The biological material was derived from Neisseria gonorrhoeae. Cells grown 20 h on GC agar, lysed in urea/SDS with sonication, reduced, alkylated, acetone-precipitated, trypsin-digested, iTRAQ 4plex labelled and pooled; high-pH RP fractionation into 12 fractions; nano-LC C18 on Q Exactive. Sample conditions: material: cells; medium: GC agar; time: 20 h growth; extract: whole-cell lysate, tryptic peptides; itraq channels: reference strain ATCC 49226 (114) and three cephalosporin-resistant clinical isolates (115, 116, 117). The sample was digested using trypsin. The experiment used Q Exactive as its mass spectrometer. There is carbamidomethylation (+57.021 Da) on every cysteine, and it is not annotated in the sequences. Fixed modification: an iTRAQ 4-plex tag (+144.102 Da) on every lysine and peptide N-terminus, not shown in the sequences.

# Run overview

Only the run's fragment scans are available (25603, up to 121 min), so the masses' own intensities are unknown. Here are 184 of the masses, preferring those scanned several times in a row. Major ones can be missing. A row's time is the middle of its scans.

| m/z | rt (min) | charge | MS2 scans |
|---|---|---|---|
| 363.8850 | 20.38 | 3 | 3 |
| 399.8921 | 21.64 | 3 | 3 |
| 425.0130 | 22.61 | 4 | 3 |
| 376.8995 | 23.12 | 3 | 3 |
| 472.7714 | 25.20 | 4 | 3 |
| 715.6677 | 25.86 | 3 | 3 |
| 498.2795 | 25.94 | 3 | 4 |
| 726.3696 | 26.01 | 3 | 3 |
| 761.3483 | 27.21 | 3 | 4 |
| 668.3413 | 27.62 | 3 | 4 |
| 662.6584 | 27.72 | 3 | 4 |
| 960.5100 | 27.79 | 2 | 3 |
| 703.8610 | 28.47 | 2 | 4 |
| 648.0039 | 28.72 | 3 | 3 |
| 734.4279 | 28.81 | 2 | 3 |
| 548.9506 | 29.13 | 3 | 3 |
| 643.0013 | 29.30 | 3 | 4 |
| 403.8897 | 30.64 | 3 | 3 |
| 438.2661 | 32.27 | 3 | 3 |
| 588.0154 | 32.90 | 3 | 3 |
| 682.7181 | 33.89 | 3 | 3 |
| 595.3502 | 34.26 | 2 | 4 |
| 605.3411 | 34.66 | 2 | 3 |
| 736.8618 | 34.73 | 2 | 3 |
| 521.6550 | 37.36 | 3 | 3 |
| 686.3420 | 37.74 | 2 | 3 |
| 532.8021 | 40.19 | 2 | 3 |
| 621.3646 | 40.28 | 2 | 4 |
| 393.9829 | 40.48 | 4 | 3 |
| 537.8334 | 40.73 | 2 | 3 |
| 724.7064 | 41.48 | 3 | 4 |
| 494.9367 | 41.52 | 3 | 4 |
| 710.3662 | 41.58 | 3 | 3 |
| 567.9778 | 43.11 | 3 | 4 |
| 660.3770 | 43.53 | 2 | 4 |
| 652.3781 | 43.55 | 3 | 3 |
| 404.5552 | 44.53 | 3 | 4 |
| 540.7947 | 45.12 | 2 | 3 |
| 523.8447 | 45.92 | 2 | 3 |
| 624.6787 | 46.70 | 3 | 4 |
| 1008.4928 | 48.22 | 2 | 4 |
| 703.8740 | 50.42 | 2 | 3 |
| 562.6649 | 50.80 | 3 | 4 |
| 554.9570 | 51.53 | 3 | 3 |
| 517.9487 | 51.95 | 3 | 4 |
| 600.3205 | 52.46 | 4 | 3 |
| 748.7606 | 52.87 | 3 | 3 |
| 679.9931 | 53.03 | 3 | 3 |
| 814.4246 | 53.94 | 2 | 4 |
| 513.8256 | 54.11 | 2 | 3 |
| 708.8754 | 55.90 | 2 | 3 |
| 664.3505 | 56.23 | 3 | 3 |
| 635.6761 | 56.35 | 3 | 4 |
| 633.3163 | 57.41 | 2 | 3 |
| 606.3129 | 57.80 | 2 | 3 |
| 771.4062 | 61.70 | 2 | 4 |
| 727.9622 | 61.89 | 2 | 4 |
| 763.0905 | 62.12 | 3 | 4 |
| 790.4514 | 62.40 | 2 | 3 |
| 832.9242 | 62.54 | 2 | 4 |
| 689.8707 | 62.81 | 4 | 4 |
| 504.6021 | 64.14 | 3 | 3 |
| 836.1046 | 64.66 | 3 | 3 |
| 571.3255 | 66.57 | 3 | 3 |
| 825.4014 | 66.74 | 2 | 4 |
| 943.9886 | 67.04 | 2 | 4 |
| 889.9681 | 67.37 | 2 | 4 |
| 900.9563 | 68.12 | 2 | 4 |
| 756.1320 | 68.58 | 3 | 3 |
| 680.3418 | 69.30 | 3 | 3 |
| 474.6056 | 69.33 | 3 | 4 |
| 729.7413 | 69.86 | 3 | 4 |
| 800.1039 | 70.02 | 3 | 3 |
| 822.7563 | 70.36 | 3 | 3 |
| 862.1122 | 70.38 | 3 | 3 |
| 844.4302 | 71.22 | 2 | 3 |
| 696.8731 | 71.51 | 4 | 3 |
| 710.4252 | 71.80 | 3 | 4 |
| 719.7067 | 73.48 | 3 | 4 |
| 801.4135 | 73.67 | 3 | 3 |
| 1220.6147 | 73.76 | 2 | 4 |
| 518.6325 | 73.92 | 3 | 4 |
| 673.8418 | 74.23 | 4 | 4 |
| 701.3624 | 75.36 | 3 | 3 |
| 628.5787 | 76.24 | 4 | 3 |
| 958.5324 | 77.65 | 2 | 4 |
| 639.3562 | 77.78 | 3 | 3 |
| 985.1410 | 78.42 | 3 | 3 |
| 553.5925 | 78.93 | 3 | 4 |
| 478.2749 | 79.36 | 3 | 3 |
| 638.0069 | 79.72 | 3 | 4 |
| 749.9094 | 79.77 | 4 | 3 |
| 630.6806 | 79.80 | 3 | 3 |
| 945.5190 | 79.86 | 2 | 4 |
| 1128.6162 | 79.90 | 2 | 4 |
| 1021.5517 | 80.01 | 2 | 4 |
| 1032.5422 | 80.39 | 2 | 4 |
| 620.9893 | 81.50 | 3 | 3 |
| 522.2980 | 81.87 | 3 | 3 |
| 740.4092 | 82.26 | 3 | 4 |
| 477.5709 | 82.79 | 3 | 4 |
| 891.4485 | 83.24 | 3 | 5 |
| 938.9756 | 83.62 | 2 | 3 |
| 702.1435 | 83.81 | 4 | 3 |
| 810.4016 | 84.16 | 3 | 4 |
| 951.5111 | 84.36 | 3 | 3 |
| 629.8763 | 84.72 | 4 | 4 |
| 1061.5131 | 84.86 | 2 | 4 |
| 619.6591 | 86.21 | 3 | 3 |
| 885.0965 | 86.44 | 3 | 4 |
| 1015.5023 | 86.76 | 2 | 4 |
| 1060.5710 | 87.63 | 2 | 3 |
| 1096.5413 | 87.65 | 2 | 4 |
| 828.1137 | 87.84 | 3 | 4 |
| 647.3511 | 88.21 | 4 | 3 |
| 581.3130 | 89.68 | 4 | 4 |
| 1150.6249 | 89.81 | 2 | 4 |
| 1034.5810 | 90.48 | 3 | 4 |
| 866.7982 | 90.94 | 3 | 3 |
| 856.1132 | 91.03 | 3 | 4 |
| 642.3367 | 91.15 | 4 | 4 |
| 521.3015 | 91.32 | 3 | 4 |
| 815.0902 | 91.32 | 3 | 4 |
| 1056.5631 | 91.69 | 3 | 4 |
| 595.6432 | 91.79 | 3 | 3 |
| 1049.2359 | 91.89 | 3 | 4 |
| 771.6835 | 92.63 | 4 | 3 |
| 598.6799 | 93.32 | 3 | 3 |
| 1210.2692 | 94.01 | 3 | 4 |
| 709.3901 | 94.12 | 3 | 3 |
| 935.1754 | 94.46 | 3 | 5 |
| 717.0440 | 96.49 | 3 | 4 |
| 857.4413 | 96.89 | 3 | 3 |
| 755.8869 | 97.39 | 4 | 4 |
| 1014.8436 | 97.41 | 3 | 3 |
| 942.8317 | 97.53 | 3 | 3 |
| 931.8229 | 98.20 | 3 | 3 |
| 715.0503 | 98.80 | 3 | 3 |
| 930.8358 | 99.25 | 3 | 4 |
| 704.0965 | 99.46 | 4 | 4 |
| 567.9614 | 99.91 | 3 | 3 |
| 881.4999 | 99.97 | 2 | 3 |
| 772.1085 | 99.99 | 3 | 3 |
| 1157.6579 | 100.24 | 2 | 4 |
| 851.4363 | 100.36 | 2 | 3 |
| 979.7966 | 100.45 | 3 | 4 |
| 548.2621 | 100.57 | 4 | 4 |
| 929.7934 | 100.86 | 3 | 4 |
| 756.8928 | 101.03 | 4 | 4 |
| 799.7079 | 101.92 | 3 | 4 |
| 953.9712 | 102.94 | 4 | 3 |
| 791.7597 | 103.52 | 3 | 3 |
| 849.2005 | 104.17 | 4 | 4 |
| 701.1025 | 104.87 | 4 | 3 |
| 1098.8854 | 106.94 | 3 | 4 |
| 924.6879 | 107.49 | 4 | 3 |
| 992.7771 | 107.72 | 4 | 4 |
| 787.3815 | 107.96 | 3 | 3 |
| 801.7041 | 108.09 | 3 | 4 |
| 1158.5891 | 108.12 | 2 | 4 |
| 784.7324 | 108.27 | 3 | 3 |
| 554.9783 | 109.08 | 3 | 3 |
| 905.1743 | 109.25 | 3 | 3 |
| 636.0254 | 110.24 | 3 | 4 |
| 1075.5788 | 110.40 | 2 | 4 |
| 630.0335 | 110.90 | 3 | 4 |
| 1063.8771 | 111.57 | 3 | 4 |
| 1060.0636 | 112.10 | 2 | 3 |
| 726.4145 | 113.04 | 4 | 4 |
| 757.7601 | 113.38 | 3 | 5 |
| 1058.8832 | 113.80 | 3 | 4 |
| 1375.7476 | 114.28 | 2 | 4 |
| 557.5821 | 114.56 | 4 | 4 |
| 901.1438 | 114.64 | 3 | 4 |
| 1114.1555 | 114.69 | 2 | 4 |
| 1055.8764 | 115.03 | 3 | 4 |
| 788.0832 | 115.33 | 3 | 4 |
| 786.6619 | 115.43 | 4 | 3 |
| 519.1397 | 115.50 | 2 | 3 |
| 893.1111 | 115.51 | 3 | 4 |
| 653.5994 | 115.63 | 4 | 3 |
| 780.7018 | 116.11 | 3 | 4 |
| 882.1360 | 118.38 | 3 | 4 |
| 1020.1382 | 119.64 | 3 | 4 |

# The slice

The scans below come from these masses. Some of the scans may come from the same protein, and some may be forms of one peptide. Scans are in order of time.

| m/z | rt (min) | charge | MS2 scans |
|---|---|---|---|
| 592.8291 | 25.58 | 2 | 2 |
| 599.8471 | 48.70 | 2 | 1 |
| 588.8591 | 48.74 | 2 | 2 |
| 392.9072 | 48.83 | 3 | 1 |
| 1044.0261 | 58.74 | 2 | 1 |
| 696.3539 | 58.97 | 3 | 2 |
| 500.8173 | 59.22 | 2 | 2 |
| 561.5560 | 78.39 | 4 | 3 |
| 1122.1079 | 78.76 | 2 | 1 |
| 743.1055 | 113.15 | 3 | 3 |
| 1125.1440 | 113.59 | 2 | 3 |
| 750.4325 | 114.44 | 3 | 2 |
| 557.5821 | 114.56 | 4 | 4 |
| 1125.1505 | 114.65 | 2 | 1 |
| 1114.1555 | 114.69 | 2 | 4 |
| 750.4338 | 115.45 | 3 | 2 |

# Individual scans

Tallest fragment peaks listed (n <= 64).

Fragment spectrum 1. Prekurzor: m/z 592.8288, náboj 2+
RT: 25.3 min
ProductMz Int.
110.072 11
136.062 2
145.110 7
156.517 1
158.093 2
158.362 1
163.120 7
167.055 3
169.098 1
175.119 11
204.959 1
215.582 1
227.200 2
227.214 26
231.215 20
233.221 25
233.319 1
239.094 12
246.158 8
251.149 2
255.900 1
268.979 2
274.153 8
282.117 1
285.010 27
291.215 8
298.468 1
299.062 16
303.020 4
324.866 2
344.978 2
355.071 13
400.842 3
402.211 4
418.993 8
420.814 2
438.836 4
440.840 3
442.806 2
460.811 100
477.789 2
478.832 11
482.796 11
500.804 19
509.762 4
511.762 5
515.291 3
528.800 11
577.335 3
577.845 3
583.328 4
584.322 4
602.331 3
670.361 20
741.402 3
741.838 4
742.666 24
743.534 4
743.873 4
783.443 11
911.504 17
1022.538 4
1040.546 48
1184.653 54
Plausible peptides:
#1 EQISSHLAR | 99%
Protein: YicC family protein (E8M63_01070, A0A1D3E8Y7)
Fragment annotation: 110.07 = imm. H, 145.11 = intact tag, 158.09 = y1-NH3, 175.12 = y1, 246.16 = y2, 274.15 = b1, 402.21 = b2, 515.29 = b3, 583.33 = y5, 584.32 = precursor-NH3^2, 602.33 = b4, 670.36 = y6, 783.44 = y7, 911.50 = y8, 1184.65 = precursor

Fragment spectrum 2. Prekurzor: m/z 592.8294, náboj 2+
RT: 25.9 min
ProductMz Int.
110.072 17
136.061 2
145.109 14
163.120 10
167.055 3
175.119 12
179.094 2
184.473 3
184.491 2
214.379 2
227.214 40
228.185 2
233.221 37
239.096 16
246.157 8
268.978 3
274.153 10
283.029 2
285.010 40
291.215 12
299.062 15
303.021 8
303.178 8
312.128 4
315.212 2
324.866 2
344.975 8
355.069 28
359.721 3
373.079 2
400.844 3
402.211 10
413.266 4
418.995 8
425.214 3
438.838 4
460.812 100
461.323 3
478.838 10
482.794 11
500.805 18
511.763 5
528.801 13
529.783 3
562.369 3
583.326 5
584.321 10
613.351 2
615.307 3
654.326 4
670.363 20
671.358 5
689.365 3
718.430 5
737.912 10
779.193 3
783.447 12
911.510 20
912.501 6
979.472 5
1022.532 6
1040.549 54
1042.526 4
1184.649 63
The same precursor as scan 1. Recurring here: scan 1's b1, b2, y1, y2, y5, y6, y7 and y8.
Plausible peptides:
#1 EQISSHLAR | 99%
Protein: YicC family protein (E8M63_01070, A0A1D3E8Y7)
Fragment annotation: 110.07 = imm. H, 145.11 = intact tag, 175.12 = y1, 246.16 = y2, 274.15 = b1, 402.21 = b2, 583.33 = y5, 584.32 = precursor-NH3^2, 670.36 = y6, 671.36 = b5-H2O, 689.37 = b5, 783.45 = y7, 911.51 = y8, 1184.65 = precursor

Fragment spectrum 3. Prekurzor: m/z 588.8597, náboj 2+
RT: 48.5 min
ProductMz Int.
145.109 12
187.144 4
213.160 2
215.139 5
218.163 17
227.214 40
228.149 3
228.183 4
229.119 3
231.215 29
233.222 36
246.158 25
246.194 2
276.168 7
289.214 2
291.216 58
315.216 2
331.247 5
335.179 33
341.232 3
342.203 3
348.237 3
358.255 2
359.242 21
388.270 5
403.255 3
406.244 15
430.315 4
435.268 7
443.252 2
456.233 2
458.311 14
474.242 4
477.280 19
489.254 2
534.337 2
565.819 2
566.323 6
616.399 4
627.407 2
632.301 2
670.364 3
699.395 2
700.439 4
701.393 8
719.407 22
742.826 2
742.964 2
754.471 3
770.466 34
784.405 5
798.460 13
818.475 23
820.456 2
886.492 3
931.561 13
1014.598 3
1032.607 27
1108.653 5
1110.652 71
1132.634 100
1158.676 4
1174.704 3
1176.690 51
Plausible peptides:
#1 TIVELADK | 99%
Protein: YicC family protein (E8M63_01070, A0A1D3E8Y7)
Fragment annotation: 145.11 = intact tag, 218.16 = a1, 246.16 = b1, 291.22 = y1, 331.25 = a2, 341.23 = b2-H2O, 342.20 = internal IVE, 359.24 = b2, 406.24 = y2, 430.32 = a3, 458.31 = b3, 477.28 = y3, 700.44 = b5, 701.39 = y5-H2O, 719.41 = y5, 818.48 = y6, 931.56 = y7

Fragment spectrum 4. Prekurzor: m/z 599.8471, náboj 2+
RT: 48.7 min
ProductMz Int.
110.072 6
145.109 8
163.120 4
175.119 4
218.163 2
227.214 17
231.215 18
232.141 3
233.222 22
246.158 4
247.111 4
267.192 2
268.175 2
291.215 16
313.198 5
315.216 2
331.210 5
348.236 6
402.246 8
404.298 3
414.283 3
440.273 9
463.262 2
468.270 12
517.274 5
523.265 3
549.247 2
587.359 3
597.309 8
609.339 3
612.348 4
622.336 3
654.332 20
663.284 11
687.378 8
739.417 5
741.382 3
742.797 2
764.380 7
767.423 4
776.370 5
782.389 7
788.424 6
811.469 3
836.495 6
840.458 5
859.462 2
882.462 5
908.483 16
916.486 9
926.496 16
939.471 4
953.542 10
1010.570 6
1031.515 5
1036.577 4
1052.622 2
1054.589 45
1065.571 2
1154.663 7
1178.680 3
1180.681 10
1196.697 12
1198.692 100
Plausible peptides:
#1 TIVELADK with a sodium ion in place of a proton (+21.982 Da); the site is not settled | 40%
Protein: YicC family protein (E8M63_01070, A0A1D3E8Y7), if the peptide is right
Fragment annotation: 145.11 = intact tag, 218.16 = a1, 246.16 = b1, 291.22 = y1, 468.27 = y7-H2O^2, 609.34 = b4, 741.38 = y5, 840.46 = y6, 908.48 = b7, 953.54 = y7, 1198.69 = precursor

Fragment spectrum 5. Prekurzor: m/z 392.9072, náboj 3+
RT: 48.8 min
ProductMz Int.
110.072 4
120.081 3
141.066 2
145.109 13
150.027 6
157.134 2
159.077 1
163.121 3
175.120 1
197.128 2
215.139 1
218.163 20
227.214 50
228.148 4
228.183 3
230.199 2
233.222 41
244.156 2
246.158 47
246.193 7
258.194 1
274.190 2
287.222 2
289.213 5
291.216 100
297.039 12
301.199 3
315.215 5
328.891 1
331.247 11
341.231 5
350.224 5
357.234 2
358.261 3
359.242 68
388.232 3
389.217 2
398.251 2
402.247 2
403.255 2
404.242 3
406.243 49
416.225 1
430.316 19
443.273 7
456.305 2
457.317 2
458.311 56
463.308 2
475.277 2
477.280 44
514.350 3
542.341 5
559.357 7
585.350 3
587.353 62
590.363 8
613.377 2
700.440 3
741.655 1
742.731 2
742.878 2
Same neutral mass as scan 3, in a different charge state and at about the same time. Recurring here: that scan's b1, b2, b3, b5, y1, y2 and y3.
Plausible peptides:
#1 TIVELADK | 99%
Protein: YicC family protein (E8M63_01070, A0A1D3E8Y7)
Fragment annotation: 145.11 = intact tag, 218.16 = a1, 246.16 = b1, 274.19 = y1-NH3, 291.22 = y1, 331.25 = a2, 341.23 = b2-H2O, 359.24 = b2, 388.23 = y2-H2O, 389.22 = y2-NH3, 406.24 = y2, 430.32 = a3, 458.31 = b3, 477.28 = y3, 559.36 = a4, 587.35 = b4, 590.36 = y4, 700.44 = b5

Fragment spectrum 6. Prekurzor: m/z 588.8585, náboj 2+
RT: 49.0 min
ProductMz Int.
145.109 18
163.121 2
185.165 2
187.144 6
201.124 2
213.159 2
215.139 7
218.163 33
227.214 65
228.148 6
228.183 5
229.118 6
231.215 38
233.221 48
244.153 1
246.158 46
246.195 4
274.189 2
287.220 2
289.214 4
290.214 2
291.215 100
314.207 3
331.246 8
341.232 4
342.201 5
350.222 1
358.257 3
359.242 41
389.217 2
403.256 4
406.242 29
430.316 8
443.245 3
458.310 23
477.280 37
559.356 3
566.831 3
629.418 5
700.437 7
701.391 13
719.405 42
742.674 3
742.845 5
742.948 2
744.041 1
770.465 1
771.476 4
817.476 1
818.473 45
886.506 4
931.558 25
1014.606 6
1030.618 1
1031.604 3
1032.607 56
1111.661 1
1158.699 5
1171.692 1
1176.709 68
Same precursor as scan 3. Shared peaks include that scan's b3, b5, y1, y2, y3, y5, y6 and y7.
Plausible peptides:
#1 TIVELADK | 99%
Protein: YicC family protein (E8M63_01070, A0A1D3E8Y7)
Fragment annotation: 145.11 = intact tag, 185.17 = internal IV-CO, 201.12 = internal VE-CO, 213.16 = internal IV, 218.16 = a1, 229.12 = internal VE, 246.16 = b1, 274.19 = y1-NH3, 291.22 = y1, 331.25 = a2, 341.23 = b2-H2O, 342.20 = internal IVE, 359.24 = b2, 389.22 = y2-NH3, 406.24 = y2, 430.32 = a3, 458.31 = b3, 477.28 = y3, 700.44 = b5, 701.39 = y5-H2O, 719.41 = y5, 771.48 = b6, 818.47 = y6, 886.51 = b7, 931.56 = y7, 1176.71 = precursor

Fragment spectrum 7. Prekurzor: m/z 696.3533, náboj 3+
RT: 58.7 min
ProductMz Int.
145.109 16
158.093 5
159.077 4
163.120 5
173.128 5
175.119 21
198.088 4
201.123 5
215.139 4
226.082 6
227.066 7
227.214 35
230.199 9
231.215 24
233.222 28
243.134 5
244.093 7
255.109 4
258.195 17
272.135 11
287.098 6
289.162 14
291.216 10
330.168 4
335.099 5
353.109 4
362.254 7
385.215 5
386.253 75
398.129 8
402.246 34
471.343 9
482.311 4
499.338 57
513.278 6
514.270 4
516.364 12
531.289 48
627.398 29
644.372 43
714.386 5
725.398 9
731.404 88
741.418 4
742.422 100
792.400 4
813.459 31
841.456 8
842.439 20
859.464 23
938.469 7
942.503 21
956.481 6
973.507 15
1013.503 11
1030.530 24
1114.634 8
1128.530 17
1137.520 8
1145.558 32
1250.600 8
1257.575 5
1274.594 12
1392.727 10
Plausible peptides:
#1 IQIQDAEN[+0.9840]GNQSLELNR | 99%
Protein: YicC family protein (E8M63_01070, A0A1D3E8Y7)
Fragment annotation: 145.11 = intact tag, 158.09 = y1-NH3, 173.13 = internal SL-CO, 175.12 = y1, 201.12 = internal SL, 215.14 = internal LE-CO, 230.20 = a1, 243.13 = internal LE, 244.09 = internal QD, 258.20 = b1, 272.14 = y2-NH3, 287.10 = internal N[+0.9840]GN, 289.16 = y2, 330.17 = internal SLE, 386.25 = b2, 402.25 = y3, 471.34 = a3, 482.31 = b3-NH3, 499.34 = b3, 513.28 = y4-H2O, 531.29 = y4, 627.40 = b4, 644.37 = y5, 714.39 = y6-NH3, 725.40 = b5-NH3, 731.40 = y6, 742.42 = b5, 813.46 = b6, 841.46 = y7-H2O, 842.44 = y7-NH3, 859.46 = y7, 942.50 = b7, 956.48 = y8-NH3, 973.51 = y8, 1013.50 = y9-NH3, 1030.53 = y9, 1128.53 = y10-NH3, 1145.56 = y10, 1257.58 = y11-NH3, 1274.59 = y11

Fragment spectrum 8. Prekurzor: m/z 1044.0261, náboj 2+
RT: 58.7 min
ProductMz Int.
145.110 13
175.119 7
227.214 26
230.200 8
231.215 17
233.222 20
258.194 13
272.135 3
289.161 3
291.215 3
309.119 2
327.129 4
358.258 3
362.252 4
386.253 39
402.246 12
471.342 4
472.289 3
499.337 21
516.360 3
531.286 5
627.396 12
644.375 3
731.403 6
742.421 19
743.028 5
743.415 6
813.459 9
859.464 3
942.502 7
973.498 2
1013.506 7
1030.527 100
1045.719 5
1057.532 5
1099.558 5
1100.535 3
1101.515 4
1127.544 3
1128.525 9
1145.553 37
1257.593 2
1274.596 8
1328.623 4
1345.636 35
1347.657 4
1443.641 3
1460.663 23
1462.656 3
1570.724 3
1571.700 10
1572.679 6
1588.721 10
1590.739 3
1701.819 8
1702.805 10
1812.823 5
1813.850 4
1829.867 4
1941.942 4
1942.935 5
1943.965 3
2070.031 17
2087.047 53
The same neutral mass as scan 7, in a different charge state and at about the same time. The peaks in common include that scan's y4, y5, y6, y7, y8, y9, y10 and y11.
Plausible peptides:
#1 IQIQDAEN[+0.9840]GNQSLELNR | 99%
Protein: YicC family protein (E8M63_01070, A0A1D3E8Y7)
Fragment annotation: 145.11 = intact tag, 175.12 = y1, 230.20 = a1, 258.19 = b1, 272.14 = y2-NH3, 289.16 = y2, 358.26 = a2, 386.25 = b2, 402.25 = y3, 471.34 = a3, 499.34 = b3, 531.29 = y4, 627.40 = b4, 644.38 = y5, 731.40 = y6, 742.42 = b5, 813.46 = b6, 859.46 = y7, 942.50 = b7, 973.50 = y8, 1013.51 = y9-NH3, 1030.53 = y9, 1057.53 = b8, 1127.54 = y10-H2O, 1128.53 = y10-NH3, 1145.55 = y10, 1274.60 = y11, 1328.62 = y12-NH3, 1345.64 = y12, 1443.64 = y13-NH3, 1460.66 = y13, 1570.72 = y14-H2O, 1571.70 = y14-NH3, 1588.72 = y14, 1701.82 = y15, 1812.82 = y16-NH3, 1829.87 = y16, 2087.05 = precursor

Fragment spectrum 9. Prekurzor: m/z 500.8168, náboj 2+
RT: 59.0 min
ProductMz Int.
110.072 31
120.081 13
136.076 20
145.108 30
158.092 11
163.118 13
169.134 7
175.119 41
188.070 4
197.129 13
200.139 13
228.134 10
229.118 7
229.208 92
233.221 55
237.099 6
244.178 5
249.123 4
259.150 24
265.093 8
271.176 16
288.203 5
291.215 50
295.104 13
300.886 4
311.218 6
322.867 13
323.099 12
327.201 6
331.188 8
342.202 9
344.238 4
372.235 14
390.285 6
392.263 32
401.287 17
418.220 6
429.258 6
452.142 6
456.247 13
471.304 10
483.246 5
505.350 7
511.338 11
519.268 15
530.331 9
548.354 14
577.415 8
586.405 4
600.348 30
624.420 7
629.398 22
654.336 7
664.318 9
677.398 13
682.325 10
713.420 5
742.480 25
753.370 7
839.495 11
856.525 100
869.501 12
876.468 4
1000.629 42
Plausible peptides:
#1 LGVADILR | 45%
Protein: YicC family protein (E8M63_01070, A0A1D3E8Y7), if the peptide is right
Fragment annotation: 145.11 = intact tag, 158.09 = y1-NH3, 175.12 = y1, 271.18 = y2-NH3, 288.20 = y2, 401.29 = y3, 600.35 = b5, 1000.63 = precursor

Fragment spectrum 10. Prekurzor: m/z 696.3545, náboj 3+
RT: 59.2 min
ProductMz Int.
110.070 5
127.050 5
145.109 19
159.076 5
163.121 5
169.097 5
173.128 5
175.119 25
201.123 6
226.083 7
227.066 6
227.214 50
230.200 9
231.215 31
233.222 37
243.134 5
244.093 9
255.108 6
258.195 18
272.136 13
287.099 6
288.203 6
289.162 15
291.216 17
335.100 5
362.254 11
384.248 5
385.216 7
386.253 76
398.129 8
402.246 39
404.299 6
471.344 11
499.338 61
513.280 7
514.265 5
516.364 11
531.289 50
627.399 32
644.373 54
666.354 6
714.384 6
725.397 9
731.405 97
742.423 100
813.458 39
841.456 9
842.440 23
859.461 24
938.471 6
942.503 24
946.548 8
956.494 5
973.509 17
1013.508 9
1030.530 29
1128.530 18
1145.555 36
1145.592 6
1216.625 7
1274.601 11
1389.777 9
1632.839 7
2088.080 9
The same precursor as scan 7. The peaks in common include scan 7's y4, y5, y6, y7, y8, y9, y10 and y11.
Plausible peptides:
#1 IQIQDAEN[+0.9840]GNQSLELNR | 99%
Protein: YicC family protein (E8M63_01070, A0A1D3E8Y7)
Fragment annotation: 145.11 = intact tag, 173.13 = internal SL-CO, 175.12 = y1, 201.12 = internal SL, 230.20 = a1, 243.13 = internal LE, 244.09 = internal QD, 258.20 = b1, 272.14 = y2-NH3, 287.10 = internal N[+0.9840]GN, 289.16 = y2, 385.22 = y3-NH3, 386.25 = b2, 402.25 = y3, 471.34 = a3, 499.34 = b3, 513.28 = y4-H2O, 514.27 = y4-NH3, 531.29 = y4, 627.40 = b4, 644.37 = y5, 714.38 = y6-NH3, 725.40 = b5-NH3, 731.41 = y6, 742.42 = b5, 813.46 = b6, 841.46 = y7-H2O, 842.44 = y7-NH3, 859.46 = y7, 942.50 = b7, 973.51 = y8, 1013.51 = y9-NH3, 1030.53 = y9, 1128.53 = y10-NH3, 1145.56 = y10, 1274.60 = y11

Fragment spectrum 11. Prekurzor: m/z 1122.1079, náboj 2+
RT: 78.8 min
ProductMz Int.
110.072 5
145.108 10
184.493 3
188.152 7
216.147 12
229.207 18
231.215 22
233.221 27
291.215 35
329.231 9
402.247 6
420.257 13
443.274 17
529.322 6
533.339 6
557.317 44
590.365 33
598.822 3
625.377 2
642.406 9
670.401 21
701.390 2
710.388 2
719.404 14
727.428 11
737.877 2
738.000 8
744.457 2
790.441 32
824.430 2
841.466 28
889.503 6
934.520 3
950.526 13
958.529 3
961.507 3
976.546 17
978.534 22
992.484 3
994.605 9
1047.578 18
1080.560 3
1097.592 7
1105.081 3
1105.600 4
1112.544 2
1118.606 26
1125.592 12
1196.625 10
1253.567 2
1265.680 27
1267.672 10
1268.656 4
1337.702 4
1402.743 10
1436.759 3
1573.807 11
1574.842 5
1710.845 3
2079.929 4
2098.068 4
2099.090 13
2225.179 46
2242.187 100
Plausible peptides:
#1 ALNNLGNHFAASVAEGLEK | 99%
Protein: Glycine--tRNA ligase beta subunit (glyS, B4RJG3)
Fragment annotation: 110.07 = imm. H, 145.11 = intact tag, 188.15 = a1, 216.15 = b1, 291.22 = y1, 329.23 = b2, 402.25 = y2-H2O, 420.26 = y2, 443.27 = b3, 529.32 = a4, 533.34 = y3, 557.32 = b4, 590.37 = y4, 598.82 = b10^2, 642.41 = a5, 670.40 = b5, 701.39 = y5-H2O, 710.39 = b6-NH3, 719.40 = y5, 727.43 = b6, 790.44 = y6, 824.43 = b7-NH3, 841.47 = b7, 889.50 = y7, 950.53 = a8, 958.53 = y8-H2O, 961.51 = b8-NH3, 976.55 = y8, 978.53 = b8, 1047.58 = y9, 1097.59 = a9, 1118.61 = y10, 1125.59 = b9, 1196.63 = b10, 1265.68 = y11, 1267.67 = b11, 1402.74 = y12, 1436.76 = b13-NH3, 1573.81 = y14, 1710.85 = b16

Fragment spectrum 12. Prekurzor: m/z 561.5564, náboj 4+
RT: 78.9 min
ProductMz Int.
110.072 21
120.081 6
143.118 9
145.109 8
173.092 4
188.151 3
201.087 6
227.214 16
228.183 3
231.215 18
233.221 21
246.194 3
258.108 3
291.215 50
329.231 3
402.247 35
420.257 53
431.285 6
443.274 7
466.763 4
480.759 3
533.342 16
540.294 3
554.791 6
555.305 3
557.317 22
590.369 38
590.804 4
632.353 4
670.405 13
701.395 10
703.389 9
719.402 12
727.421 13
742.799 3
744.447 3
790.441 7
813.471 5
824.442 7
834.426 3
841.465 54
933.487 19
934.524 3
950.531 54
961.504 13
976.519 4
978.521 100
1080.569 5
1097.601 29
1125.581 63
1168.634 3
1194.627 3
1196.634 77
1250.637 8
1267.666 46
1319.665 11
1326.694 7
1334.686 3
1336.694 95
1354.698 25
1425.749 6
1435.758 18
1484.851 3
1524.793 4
The same neutral mass as scan 11, at another charge and at about the same time. Recurring here: scan 11's b10, b11, y1, y2, y3, y4, y5 and y6.
Plausible peptides:
#1 ALNNLGNHFAASVAEGLEK | 99%
Protein: Glycine--tRNA ligase beta subunit (glyS, B4RJG3)
Fragment annotation: 110.07 = imm. H, 120.08 = imm. F, 145.11 = intact tag, 173.09 = internal AE-CO, 188.15 = a1, 201.09 = internal AE, 258.11 = internal AEG, 291.22 = y1, 329.23 = b2, 402.25 = y2-H2O, 420.26 = y2, 443.27 = b3, 480.76 = b8-H2O^2, 533.34 = y3, 540.29 = b4-NH3, 554.79 = b9-NH3^2, 557.32 = b4, 590.37 = y4, 670.41 = b5, 701.40 = y5-H2O, 719.40 = y5, 727.42 = b6, 790.44 = y6, 813.47 = a7, 824.44 = b7-NH3, 841.47 = b7, 950.53 = a8, 961.50 = b8-NH3, 978.52 = b8, 1168.63 = a10, 1196.63 = b10, 1250.64 = b11-NH3, 1267.67 = b11, 1336.69 = b12-H2O, 1354.70 = b12, 1435.76 = b13-H2O, 1524.79 = b14

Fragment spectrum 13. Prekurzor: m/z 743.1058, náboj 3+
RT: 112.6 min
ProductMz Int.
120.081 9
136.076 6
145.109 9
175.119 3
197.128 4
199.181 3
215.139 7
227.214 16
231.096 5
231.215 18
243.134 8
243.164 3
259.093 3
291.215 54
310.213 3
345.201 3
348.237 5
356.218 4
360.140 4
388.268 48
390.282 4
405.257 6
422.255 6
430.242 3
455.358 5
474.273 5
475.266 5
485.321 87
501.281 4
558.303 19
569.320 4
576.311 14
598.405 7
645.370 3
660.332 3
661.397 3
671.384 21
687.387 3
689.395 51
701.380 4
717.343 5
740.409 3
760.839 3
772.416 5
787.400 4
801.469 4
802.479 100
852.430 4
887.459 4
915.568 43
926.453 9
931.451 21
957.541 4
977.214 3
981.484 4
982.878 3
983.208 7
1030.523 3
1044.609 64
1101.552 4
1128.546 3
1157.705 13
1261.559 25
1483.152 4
Plausible peptides:
#1 TTQTLLIELLTEELPPK | 99%
Protein: Glycine--tRNA ligase beta subunit (glyS, B4RJG3)
Fragment annotation: 145.11 = intact tag, 197.13 = internal TL-H2O, 215.14 = internal TL, 231.10 = internal TE, 243.13 = internal IE, 243.16 = y3^2, 259.09 = internal EE, 291.22 = y1, 356.22 = internal LIE, 360.14 = internal TEE, 388.27 = y2, 475.27 = b3, 485.32 = y3, 558.30 = b4-H2O, 576.31 = b4, 598.41 = y4, 661.40 = a5, 671.38 = b5-H2O, 689.40 = b5, 802.48 = b6, 915.57 = b7, 957.54 = y7, 1044.61 = b8

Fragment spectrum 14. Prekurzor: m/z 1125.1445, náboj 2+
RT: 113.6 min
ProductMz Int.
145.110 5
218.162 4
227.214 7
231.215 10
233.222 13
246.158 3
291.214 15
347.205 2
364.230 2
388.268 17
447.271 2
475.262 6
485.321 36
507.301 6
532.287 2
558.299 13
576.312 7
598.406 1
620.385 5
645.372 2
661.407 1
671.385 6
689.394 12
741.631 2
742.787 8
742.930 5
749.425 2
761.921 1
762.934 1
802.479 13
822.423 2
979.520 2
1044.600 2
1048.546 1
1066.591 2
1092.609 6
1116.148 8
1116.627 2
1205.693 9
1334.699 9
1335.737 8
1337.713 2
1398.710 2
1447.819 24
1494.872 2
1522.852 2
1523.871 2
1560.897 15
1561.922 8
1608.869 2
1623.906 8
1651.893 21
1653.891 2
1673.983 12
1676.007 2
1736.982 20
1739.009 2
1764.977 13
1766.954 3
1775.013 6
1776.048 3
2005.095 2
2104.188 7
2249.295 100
Compared with scan 13, the neutral mass is about 21.98 Da heavier. Recurring here: scan 13's b4, b5, b6, b8, y1, y2, y3 and y4. Shifted by that mass: that scan's y7 to 979.52.
Plausible peptides:
#1 TTQTLLIELLTEELPPK + a sodium ion in place of a proton (+21.982 Da) (site open) | 90%
Protein: Glycine--tRNA ligase beta subunit (glyS, B4RJG3)
Fragment annotation: 145.11 = intact tag, 218.16 = a1, 246.16 = b1, 291.21 = y1, 347.21 = b2, 388.27 = y2, 447.27 = a3, 475.26 = b3, 485.32 = y3, 558.30 = b4-H2O, 576.31 = b4, 598.41 = y4, 671.39 = b5-H2O, 689.39 = b5, 749.43 = y5, 802.48 = b6, 979.52 = y7, 1044.60 = b8, 1092.61 = y8, 1116.15 = precursor-H2O^2, 1116.63 = precursor-NH3^2, 1205.69 = y9, 1447.82 = y11, 1560.90 = y12, 1651.89 = b13, 1673.98 = y13, 1736.98 = a14, 1764.98 = b14, 1775.01 = y14, 2249.30 = precursor

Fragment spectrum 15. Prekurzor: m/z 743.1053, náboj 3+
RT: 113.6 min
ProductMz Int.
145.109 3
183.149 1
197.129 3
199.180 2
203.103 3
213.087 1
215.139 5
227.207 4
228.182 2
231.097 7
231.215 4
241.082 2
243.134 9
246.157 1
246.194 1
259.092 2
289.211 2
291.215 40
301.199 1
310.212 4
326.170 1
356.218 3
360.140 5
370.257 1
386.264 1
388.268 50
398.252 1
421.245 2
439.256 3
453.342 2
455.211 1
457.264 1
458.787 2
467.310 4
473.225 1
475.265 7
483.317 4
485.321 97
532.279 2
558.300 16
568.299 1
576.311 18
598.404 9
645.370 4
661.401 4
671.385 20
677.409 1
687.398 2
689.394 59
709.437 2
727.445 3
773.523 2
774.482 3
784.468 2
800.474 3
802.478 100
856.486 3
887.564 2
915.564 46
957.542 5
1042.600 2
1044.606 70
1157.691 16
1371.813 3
Same precursor as scan 13. The peaks in common include scan 13's b6, b7, b8, y1, y2, y3, y4 and y7.
Plausible peptides:
#1 TTQTLLIELLTEELPPK | 99%
Protein: Glycine--tRNA ligase beta subunit (glyS, B4RJG3)
Fragment annotation: 145.11 = intact tag, 197.13 = internal TL-H2O, 203.10 = internal TE-CO, 213.09 = internal TE-H2O, 215.14 = internal TL, 231.10 = internal TE, 241.08 = internal EE-H2O, 243.13 = internal IE, 246.16 = b1, 259.09 = internal EE, 291.22 = y1, 356.22 = internal LIE, 360.14 = internal TEE, 370.26 = y2-H2O, 388.27 = y2, 457.26 = internal ELLT, 467.31 = y3-H2O, 473.23 = internal LTEE, 475.27 = b3, 485.32 = y3, 558.30 = b4-H2O, 576.31 = b4, 598.40 = y4, 661.40 = a5, 671.39 = b5-H2O, 689.39 = b5, 709.44 = y5-H2O, 727.45 = y5, 774.48 = a6, 784.47 = b6-H2O, 802.48 = b6, 856.49 = y6, 887.56 = a7, 915.56 = b7, 957.54 = y7, 1044.61 = b8, 1157.69 = b9, 1371.81 = b11

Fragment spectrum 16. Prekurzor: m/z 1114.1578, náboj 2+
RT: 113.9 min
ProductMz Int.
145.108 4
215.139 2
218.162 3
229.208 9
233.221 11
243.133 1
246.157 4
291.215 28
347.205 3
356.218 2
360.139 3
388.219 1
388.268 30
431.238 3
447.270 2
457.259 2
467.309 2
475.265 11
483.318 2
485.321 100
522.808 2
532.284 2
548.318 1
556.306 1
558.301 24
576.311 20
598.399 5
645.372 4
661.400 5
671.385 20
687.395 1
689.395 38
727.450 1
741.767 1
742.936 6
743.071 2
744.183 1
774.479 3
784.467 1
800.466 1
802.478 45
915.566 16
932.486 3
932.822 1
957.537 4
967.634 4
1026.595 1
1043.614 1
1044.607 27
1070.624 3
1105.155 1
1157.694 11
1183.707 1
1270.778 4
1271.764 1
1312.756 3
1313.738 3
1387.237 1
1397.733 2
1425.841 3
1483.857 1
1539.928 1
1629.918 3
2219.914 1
The same neutral mass as scan 13, in a different charge state. The peaks in common include that scan's b6, b7, b8, y1, y2, y3, y4 and y7.
Plausible peptides:
#1 TTQTLLIELLTEELPPK | 99%
Protein: Glycine--tRNA ligase beta subunit (glyS, B4RJG3)
Fragment annotation: 145.11 = intact tag, 215.14 = internal TL, 218.16 = a1, 243.13 = internal IE, 246.16 = b1, 291.22 = y1, 347.21 = b2, 356.22 = internal LIE, 360.14 = internal TEE, 388.27 = y2, 447.27 = a3, 457.26 = b3-H2O, 467.31 = y3-H2O, 475.27 = b3, 485.32 = y3, 548.32 = a4, 558.30 = b4-H2O, 576.31 = b4, 598.40 = y4, 661.40 = a5, 671.39 = b5-H2O, 689.40 = b5, 727.45 = y5, 784.47 = b6-H2O, 802.48 = b6, 915.57 = b7, 957.54 = y7, 1026.60 = b8-H2O, 1044.61 = b8, 1070.62 = y8, 1105.16 = precursor-H2O^2, 1157.69 = b9, 1183.71 = y9, 1270.78 = b10, 1312.76 = y10, 1425.84 = y11, 1483.86 = b12-NH3, 1629.92 = b13

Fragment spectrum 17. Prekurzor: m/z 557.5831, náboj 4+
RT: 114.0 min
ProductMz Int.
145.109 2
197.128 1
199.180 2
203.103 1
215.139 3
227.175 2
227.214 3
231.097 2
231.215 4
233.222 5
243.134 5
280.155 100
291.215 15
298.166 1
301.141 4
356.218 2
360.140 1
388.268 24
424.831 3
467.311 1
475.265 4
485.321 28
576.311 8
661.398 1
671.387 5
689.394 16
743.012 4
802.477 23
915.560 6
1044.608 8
Same neutral mass as scan 16, at another charge and at about the same time. The peaks in common include scan 16's b4, b5, b6, b7, b8, y1, y2 and y3.
Plausible peptides:
#1 TTQTLLIELLTEELPPK | 99%
Protein: Glycine--tRNA ligase beta subunit (glyS, B4RJG3)
Fragment annotation: 145.11 = intact tag, 197.13 = internal TL-H2O, 199.18 = internal LL-CO, 203.10 = internal TE-CO, 215.14 = internal TL, 227.18 = internal LL, 231.10 = internal TE, 243.13 = internal IE, 291.22 = y1, 356.22 = internal LIE, 360.14 = internal TEE, 388.27 = y2, 467.31 = y3-H2O, 475.27 = b3, 485.32 = y3, 576.31 = b4, 661.40 = a5, 671.39 = b5-H2O, 689.39 = b5, 802.48 = b6, 915.56 = b7, 1044.61 = b8

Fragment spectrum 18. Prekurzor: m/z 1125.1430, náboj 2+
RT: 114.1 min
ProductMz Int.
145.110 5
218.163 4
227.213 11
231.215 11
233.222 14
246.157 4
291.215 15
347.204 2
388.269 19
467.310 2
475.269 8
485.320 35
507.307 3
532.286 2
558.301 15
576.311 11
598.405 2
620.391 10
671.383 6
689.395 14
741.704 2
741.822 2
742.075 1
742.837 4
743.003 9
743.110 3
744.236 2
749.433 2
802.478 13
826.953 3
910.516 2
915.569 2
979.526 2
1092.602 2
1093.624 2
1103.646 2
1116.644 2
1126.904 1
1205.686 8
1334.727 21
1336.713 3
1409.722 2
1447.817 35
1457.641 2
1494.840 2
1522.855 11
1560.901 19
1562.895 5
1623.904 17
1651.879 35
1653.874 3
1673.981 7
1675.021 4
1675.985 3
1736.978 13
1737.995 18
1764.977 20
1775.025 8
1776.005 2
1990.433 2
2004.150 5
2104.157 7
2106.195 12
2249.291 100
The same precursor as scan 14. The peaks in common include that scan's y5, y7, y8, y9, y11, y12, y13 and y14.
Plausible peptides:
#1 TTQTLLIELLTEELPPK and a sodium ion in place of a proton (+21.982 Da), position not fixed by the fragments | 90%
Protein: Glycine--tRNA ligase beta subunit (glyS, B4RJG3)
Fragment annotation: 145.11 = intact tag, 218.16 = a1, 246.16 = b1, 291.22 = y1, 347.20 = b2, 388.27 = y2, 467.31 = y3-H2O, 475.27 = b3, 485.32 = y3, 558.30 = b4-H2O, 576.31 = b4, 598.41 = y4, 671.38 = b5-H2O, 689.40 = b5, 749.43 = y5, 802.48 = b6, 915.57 = b7, 979.53 = y7, 1092.60 = y8, 1116.64 = precursor-NH3^2, 1205.69 = y9, 1334.73 = y10, 1447.82 = y11, 1560.90 = y12, 1623.90 = a13, 1651.88 = b13, 1673.98 = y13, 1736.98 = a14, 1738.00 = a14+i, 1764.98 = b14, 1775.03 = y14, 2004.15 = y16, 2249.29 = precursor

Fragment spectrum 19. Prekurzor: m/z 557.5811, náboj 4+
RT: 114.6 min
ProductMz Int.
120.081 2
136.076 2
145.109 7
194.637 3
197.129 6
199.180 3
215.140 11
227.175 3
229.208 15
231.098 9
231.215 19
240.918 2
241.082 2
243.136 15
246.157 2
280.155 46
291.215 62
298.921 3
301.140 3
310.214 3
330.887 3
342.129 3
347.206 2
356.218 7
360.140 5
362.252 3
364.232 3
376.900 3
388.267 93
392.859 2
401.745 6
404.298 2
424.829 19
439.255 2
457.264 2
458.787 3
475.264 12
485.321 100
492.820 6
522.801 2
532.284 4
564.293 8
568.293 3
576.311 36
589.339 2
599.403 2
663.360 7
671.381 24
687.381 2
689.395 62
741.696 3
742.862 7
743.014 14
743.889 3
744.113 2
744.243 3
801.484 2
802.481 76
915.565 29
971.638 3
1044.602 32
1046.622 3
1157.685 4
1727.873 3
The same neutral mass as scan 13, in a different charge state, but 2 min later. Shared peaks include that scan's b4, b5, b6, b7, b8, y1, y2 and y3.
Plausible peptides:
#1 TTQTLLIELLTEELPPK | 99%
Protein: Glycine--tRNA ligase beta subunit (glyS, B4RJG3)
Fragment annotation: 145.11 = intact tag, 194.64 = y2^2, 197.13 = internal TL-H2O, 199.18 = internal LL-CO, 215.14 = internal TL, 227.18 = internal LL, 231.10 = internal TE, 243.14 = internal IE, 246.16 = b1, 291.22 = y1, 342.13 = internal TEE-H2O, 347.21 = b2, 356.22 = internal LIE, 360.14 = internal TEE, 364.23 = y5^2, 388.27 = y2, 457.26 = internal ELLT, 475.26 = b3, 485.32 = y3, 576.31 = b4, 671.38 = b5-H2O, 689.40 = b5, 802.48 = b6, 915.57 = b7, 1044.60 = b8, 1157.69 = b9

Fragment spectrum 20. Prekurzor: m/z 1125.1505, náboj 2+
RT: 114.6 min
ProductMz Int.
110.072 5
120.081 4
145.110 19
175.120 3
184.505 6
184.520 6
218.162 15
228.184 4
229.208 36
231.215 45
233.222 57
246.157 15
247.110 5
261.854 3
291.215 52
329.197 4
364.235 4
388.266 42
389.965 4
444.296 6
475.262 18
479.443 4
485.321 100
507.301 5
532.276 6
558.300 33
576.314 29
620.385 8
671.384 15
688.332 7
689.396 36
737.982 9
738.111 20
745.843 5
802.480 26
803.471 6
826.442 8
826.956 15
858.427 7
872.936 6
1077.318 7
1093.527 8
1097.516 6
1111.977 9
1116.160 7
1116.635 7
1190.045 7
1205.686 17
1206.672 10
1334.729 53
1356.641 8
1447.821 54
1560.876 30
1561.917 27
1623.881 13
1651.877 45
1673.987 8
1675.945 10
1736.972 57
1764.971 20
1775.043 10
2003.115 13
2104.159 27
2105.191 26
The same precursor as scan 14. A modification may sit on another residue here, which would move the fragments between the two sites. Shared peaks include that scan's y1, y2, y3, y9, y11, y12, y13 and y14.
Plausible peptides:
#1 TTQTLLIELLTEELPPK + a sodium ion in place of a proton (+21.982 Da) (site open) | 90%
Protein: Glycine--tRNA ligase beta subunit (glyS, B4RJG3)
Fragment annotation: 145.11 = intact tag, 218.16 = a1, 246.16 = b1, 291.22 = y1, 329.20 = b2-H2O, 388.27 = y2, 475.26 = b3, 485.32 = y3, 558.30 = b4-H2O, 576.31 = b4, 671.38 = b5-H2O, 689.40 = b5, 802.48 = b6, 1116.64 = precursor-NH3^2, 1205.69 = y9, 1334.73 = y10, 1447.82 = y11, 1560.88 = y12, 1651.88 = b13, 1673.99 = y13, 1736.97 = a14, 1764.97 = b14, 1775.04 = y14

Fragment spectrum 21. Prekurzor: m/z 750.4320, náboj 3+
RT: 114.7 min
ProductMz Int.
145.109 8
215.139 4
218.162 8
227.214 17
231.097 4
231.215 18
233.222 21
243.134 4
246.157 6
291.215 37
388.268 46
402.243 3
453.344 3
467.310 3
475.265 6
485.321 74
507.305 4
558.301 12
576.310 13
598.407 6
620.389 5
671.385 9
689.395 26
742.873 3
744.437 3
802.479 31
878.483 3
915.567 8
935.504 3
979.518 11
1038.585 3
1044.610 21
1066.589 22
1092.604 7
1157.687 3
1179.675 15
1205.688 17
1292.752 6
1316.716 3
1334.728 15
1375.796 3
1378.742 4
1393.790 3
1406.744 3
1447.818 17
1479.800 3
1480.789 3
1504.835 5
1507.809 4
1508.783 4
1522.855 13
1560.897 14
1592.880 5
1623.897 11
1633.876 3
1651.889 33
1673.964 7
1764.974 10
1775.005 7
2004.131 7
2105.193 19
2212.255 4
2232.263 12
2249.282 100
The same neutral mass as scan 14, in a different charge state. A modification may sit on another residue here, which would move the fragments between the two sites. Shared peaks include that scan's y3, y4, y7, y8, y9, y11, y12 and y13.
Plausible peptides:
#1 TTQTLLIELLTEELPPK with a sodium ion in place of a proton (+21.982 Da); the site is not settled | 90%
Protein: Glycine--tRNA ligase beta subunit (glyS, B4RJG3)
Fragment annotation: 145.11 = intact tag, 215.14 = internal TL, 218.16 = a1, 243.13 = internal IE, 246.16 = b1, 291.22 = y1, 388.27 = y2, 467.31 = y3-H2O, 475.27 = b3, 485.32 = y3, 558.30 = b4-H2O, 576.31 = b4, 598.41 = y4, 671.39 = b5-H2O, 689.40 = b5, 744.44 = precursor-H2O^3, 802.48 = b6, 915.57 = b7, 979.52 = y7, 1044.61 = b8, 1092.60 = y8, 1157.69 = b9, 1205.69 = y9, 1316.72 = y10-H2O, 1334.73 = y10, 1447.82 = y11, 1504.84 = b12-H2O, 1522.86 = b12, 1560.90 = y12, 1623.90 = a13, 1633.88 = b13-H2O, 1651.89 = b13, 1673.96 = y13, 1764.97 = b14, 2004.13 = y16, 2249.28 = precursor

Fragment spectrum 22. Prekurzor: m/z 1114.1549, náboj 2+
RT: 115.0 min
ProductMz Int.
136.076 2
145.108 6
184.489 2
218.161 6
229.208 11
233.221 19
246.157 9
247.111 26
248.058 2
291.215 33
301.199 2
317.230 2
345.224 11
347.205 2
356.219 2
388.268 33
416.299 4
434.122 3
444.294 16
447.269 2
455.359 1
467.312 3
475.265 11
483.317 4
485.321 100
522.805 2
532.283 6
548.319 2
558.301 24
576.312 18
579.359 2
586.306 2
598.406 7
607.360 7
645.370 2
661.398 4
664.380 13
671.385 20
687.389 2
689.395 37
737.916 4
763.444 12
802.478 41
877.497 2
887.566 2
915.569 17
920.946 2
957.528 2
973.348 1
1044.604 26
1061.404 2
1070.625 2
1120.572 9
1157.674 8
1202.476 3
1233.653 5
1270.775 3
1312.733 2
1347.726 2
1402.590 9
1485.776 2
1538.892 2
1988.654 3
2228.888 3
The same neutral mass as scan 19, at another charge and at about the same time. The peaks in common include that scan's b4, b5, b6, b7, b8, y1, y2 and y3.
Plausible peptides:
#1 TTQTLLIELLTEELPPK | 99%
Protein: Glycine--tRNA ligase beta subunit (glyS, B4RJG3)
Fragment annotation: 145.11 = intact tag, 218.16 = a1, 246.16 = b1, 291.22 = y1, 347.21 = b2, 356.22 = internal LIE, 388.27 = y2, 447.27 = a3, 467.31 = y3-H2O, 475.27 = b3, 485.32 = y3, 548.32 = a4, 558.30 = b4-H2O, 576.31 = b4, 598.41 = y4, 661.40 = a5, 671.39 = b5-H2O, 689.40 = b5, 802.48 = b6, 887.57 = a7, 915.57 = b7, 957.53 = y7, 1044.60 = b8, 1070.63 = y8, 1270.78 = b10

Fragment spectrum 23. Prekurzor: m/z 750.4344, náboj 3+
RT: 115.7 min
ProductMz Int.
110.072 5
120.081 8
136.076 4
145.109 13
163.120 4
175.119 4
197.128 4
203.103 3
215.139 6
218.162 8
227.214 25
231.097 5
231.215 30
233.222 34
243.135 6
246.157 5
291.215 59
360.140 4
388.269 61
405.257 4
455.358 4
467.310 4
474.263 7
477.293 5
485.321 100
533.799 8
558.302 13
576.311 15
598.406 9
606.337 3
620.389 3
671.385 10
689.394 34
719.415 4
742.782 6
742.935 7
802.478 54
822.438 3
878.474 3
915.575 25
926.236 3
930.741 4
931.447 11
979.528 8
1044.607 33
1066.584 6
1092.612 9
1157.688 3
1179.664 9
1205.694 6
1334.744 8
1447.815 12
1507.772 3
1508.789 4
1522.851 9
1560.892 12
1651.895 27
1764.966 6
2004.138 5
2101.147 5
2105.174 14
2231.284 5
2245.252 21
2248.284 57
The same neutral mass as scan 20, in a different charge state. Shared peaks include scan 20's b14, y1, y2, y3, y9, y10, y11 and y12.
Plausible peptides:
#1 TTQTLLIELLTEELPPK with a sodium ion in place of a proton (+21.982 Da) (unlocalised) | 90%
Protein: Glycine--tRNA ligase beta subunit (glyS, B4RJG3)
Fragment annotation: 145.11 = intact tag, 197.13 = internal TL-H2O, 215.14 = internal TL, 218.16 = a1, 243.14 = internal IE, 246.16 = b1, 291.22 = y1, 388.27 = y2, 467.31 = y3-H2O, 485.32 = y3, 558.30 = b4-H2O, 576.31 = b4, 598.41 = y4, 671.39 = b5-H2O, 689.39 = b5, 802.48 = b6, 878.47 = y6, 915.58 = b7, 979.53 = y7, 1044.61 = b8, 1092.61 = y8, 1157.69 = b9, 1205.69 = y9, 1334.74 = y10, 1447.82 = y11, 1522.85 = b12, 1560.89 = y12, 1651.90 = b13, 1764.97 = b14, 2004.14 = y16

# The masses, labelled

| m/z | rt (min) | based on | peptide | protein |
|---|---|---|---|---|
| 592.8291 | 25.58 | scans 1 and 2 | EQISSHLAR | YicC family protein (A0A1D3E8Y7) |
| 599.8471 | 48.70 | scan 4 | TIVELADK plus a sodium ion in place of a proton (+21.982 Da), site not determined (only a guess) | YicC family protein (A0A1D3E8Y7), if the peptide is right |
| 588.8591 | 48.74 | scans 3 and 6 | TIVELADK | YicC family protein (A0A1D3E8Y7) |
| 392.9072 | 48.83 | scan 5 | TIVELADK | YicC family protein (A0A1D3E8Y7) |
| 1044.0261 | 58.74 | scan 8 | IQIQDAEN[+0.9840]GNQSLELNR | YicC family protein (A0A1D3E8Y7) |
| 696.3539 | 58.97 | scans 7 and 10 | IQIQDAEN[+0.9840]GNQSLELNR | YicC family protein (A0A1D3E8Y7) |
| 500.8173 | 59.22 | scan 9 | LGVADILR (only a guess) | YicC family protein (A0A1D3E8Y7), if the peptide is right |
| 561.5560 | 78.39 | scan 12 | ALNNLGNHFAASVAEGLEK | glyS |
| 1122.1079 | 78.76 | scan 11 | ALNNLGNHFAASVAEGLEK | glyS |
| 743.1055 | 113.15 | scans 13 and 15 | TTQTLLIELLTEELPPK | glyS |
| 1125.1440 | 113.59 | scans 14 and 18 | TTQTLLIELLTEELPPK and a sodium ion in place of a proton (+21.982 Da), position not fixed by the fragments | glyS |
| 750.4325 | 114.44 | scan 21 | TTQTLLIELLTEELPPK + a sodium ion in place of a proton (+21.982 Da) (site open) | glyS |
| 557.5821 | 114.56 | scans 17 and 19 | TTQTLLIELLTEELPPK | glyS |
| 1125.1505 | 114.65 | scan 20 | TTQTLLIELLTEELPPK plus a sodium ion in place of a proton (+21.982 Da), site not determined | glyS |
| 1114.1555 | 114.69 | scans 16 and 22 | TTQTLLIELLTEELPPK | glyS |
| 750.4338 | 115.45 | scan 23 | TTQTLLIELLTEELPPK, carrying a sodium ion in place of a proton (+21.982 Da) at an undetermined site | glyS |

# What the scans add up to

- Scans 1, 2, 3, 5, 6, 7, 8 and 10: 3 peptides of YicC family protein (E8M63_01070, A0A1D3E8Y7). These scans cover residues 57-65, 72-88 and 135-142 of its 294 residues. Scans 4 and 9 may belong here too.
- Scans 11, 12, 13, 14, 15, 16, 17, 18, 19, 20, 21, 22 and 23: 2 peptides of Glycine--tRNA ligase beta subunit (glyS, B4RJG3). These scans cover residues 2-37 of its 687 residues.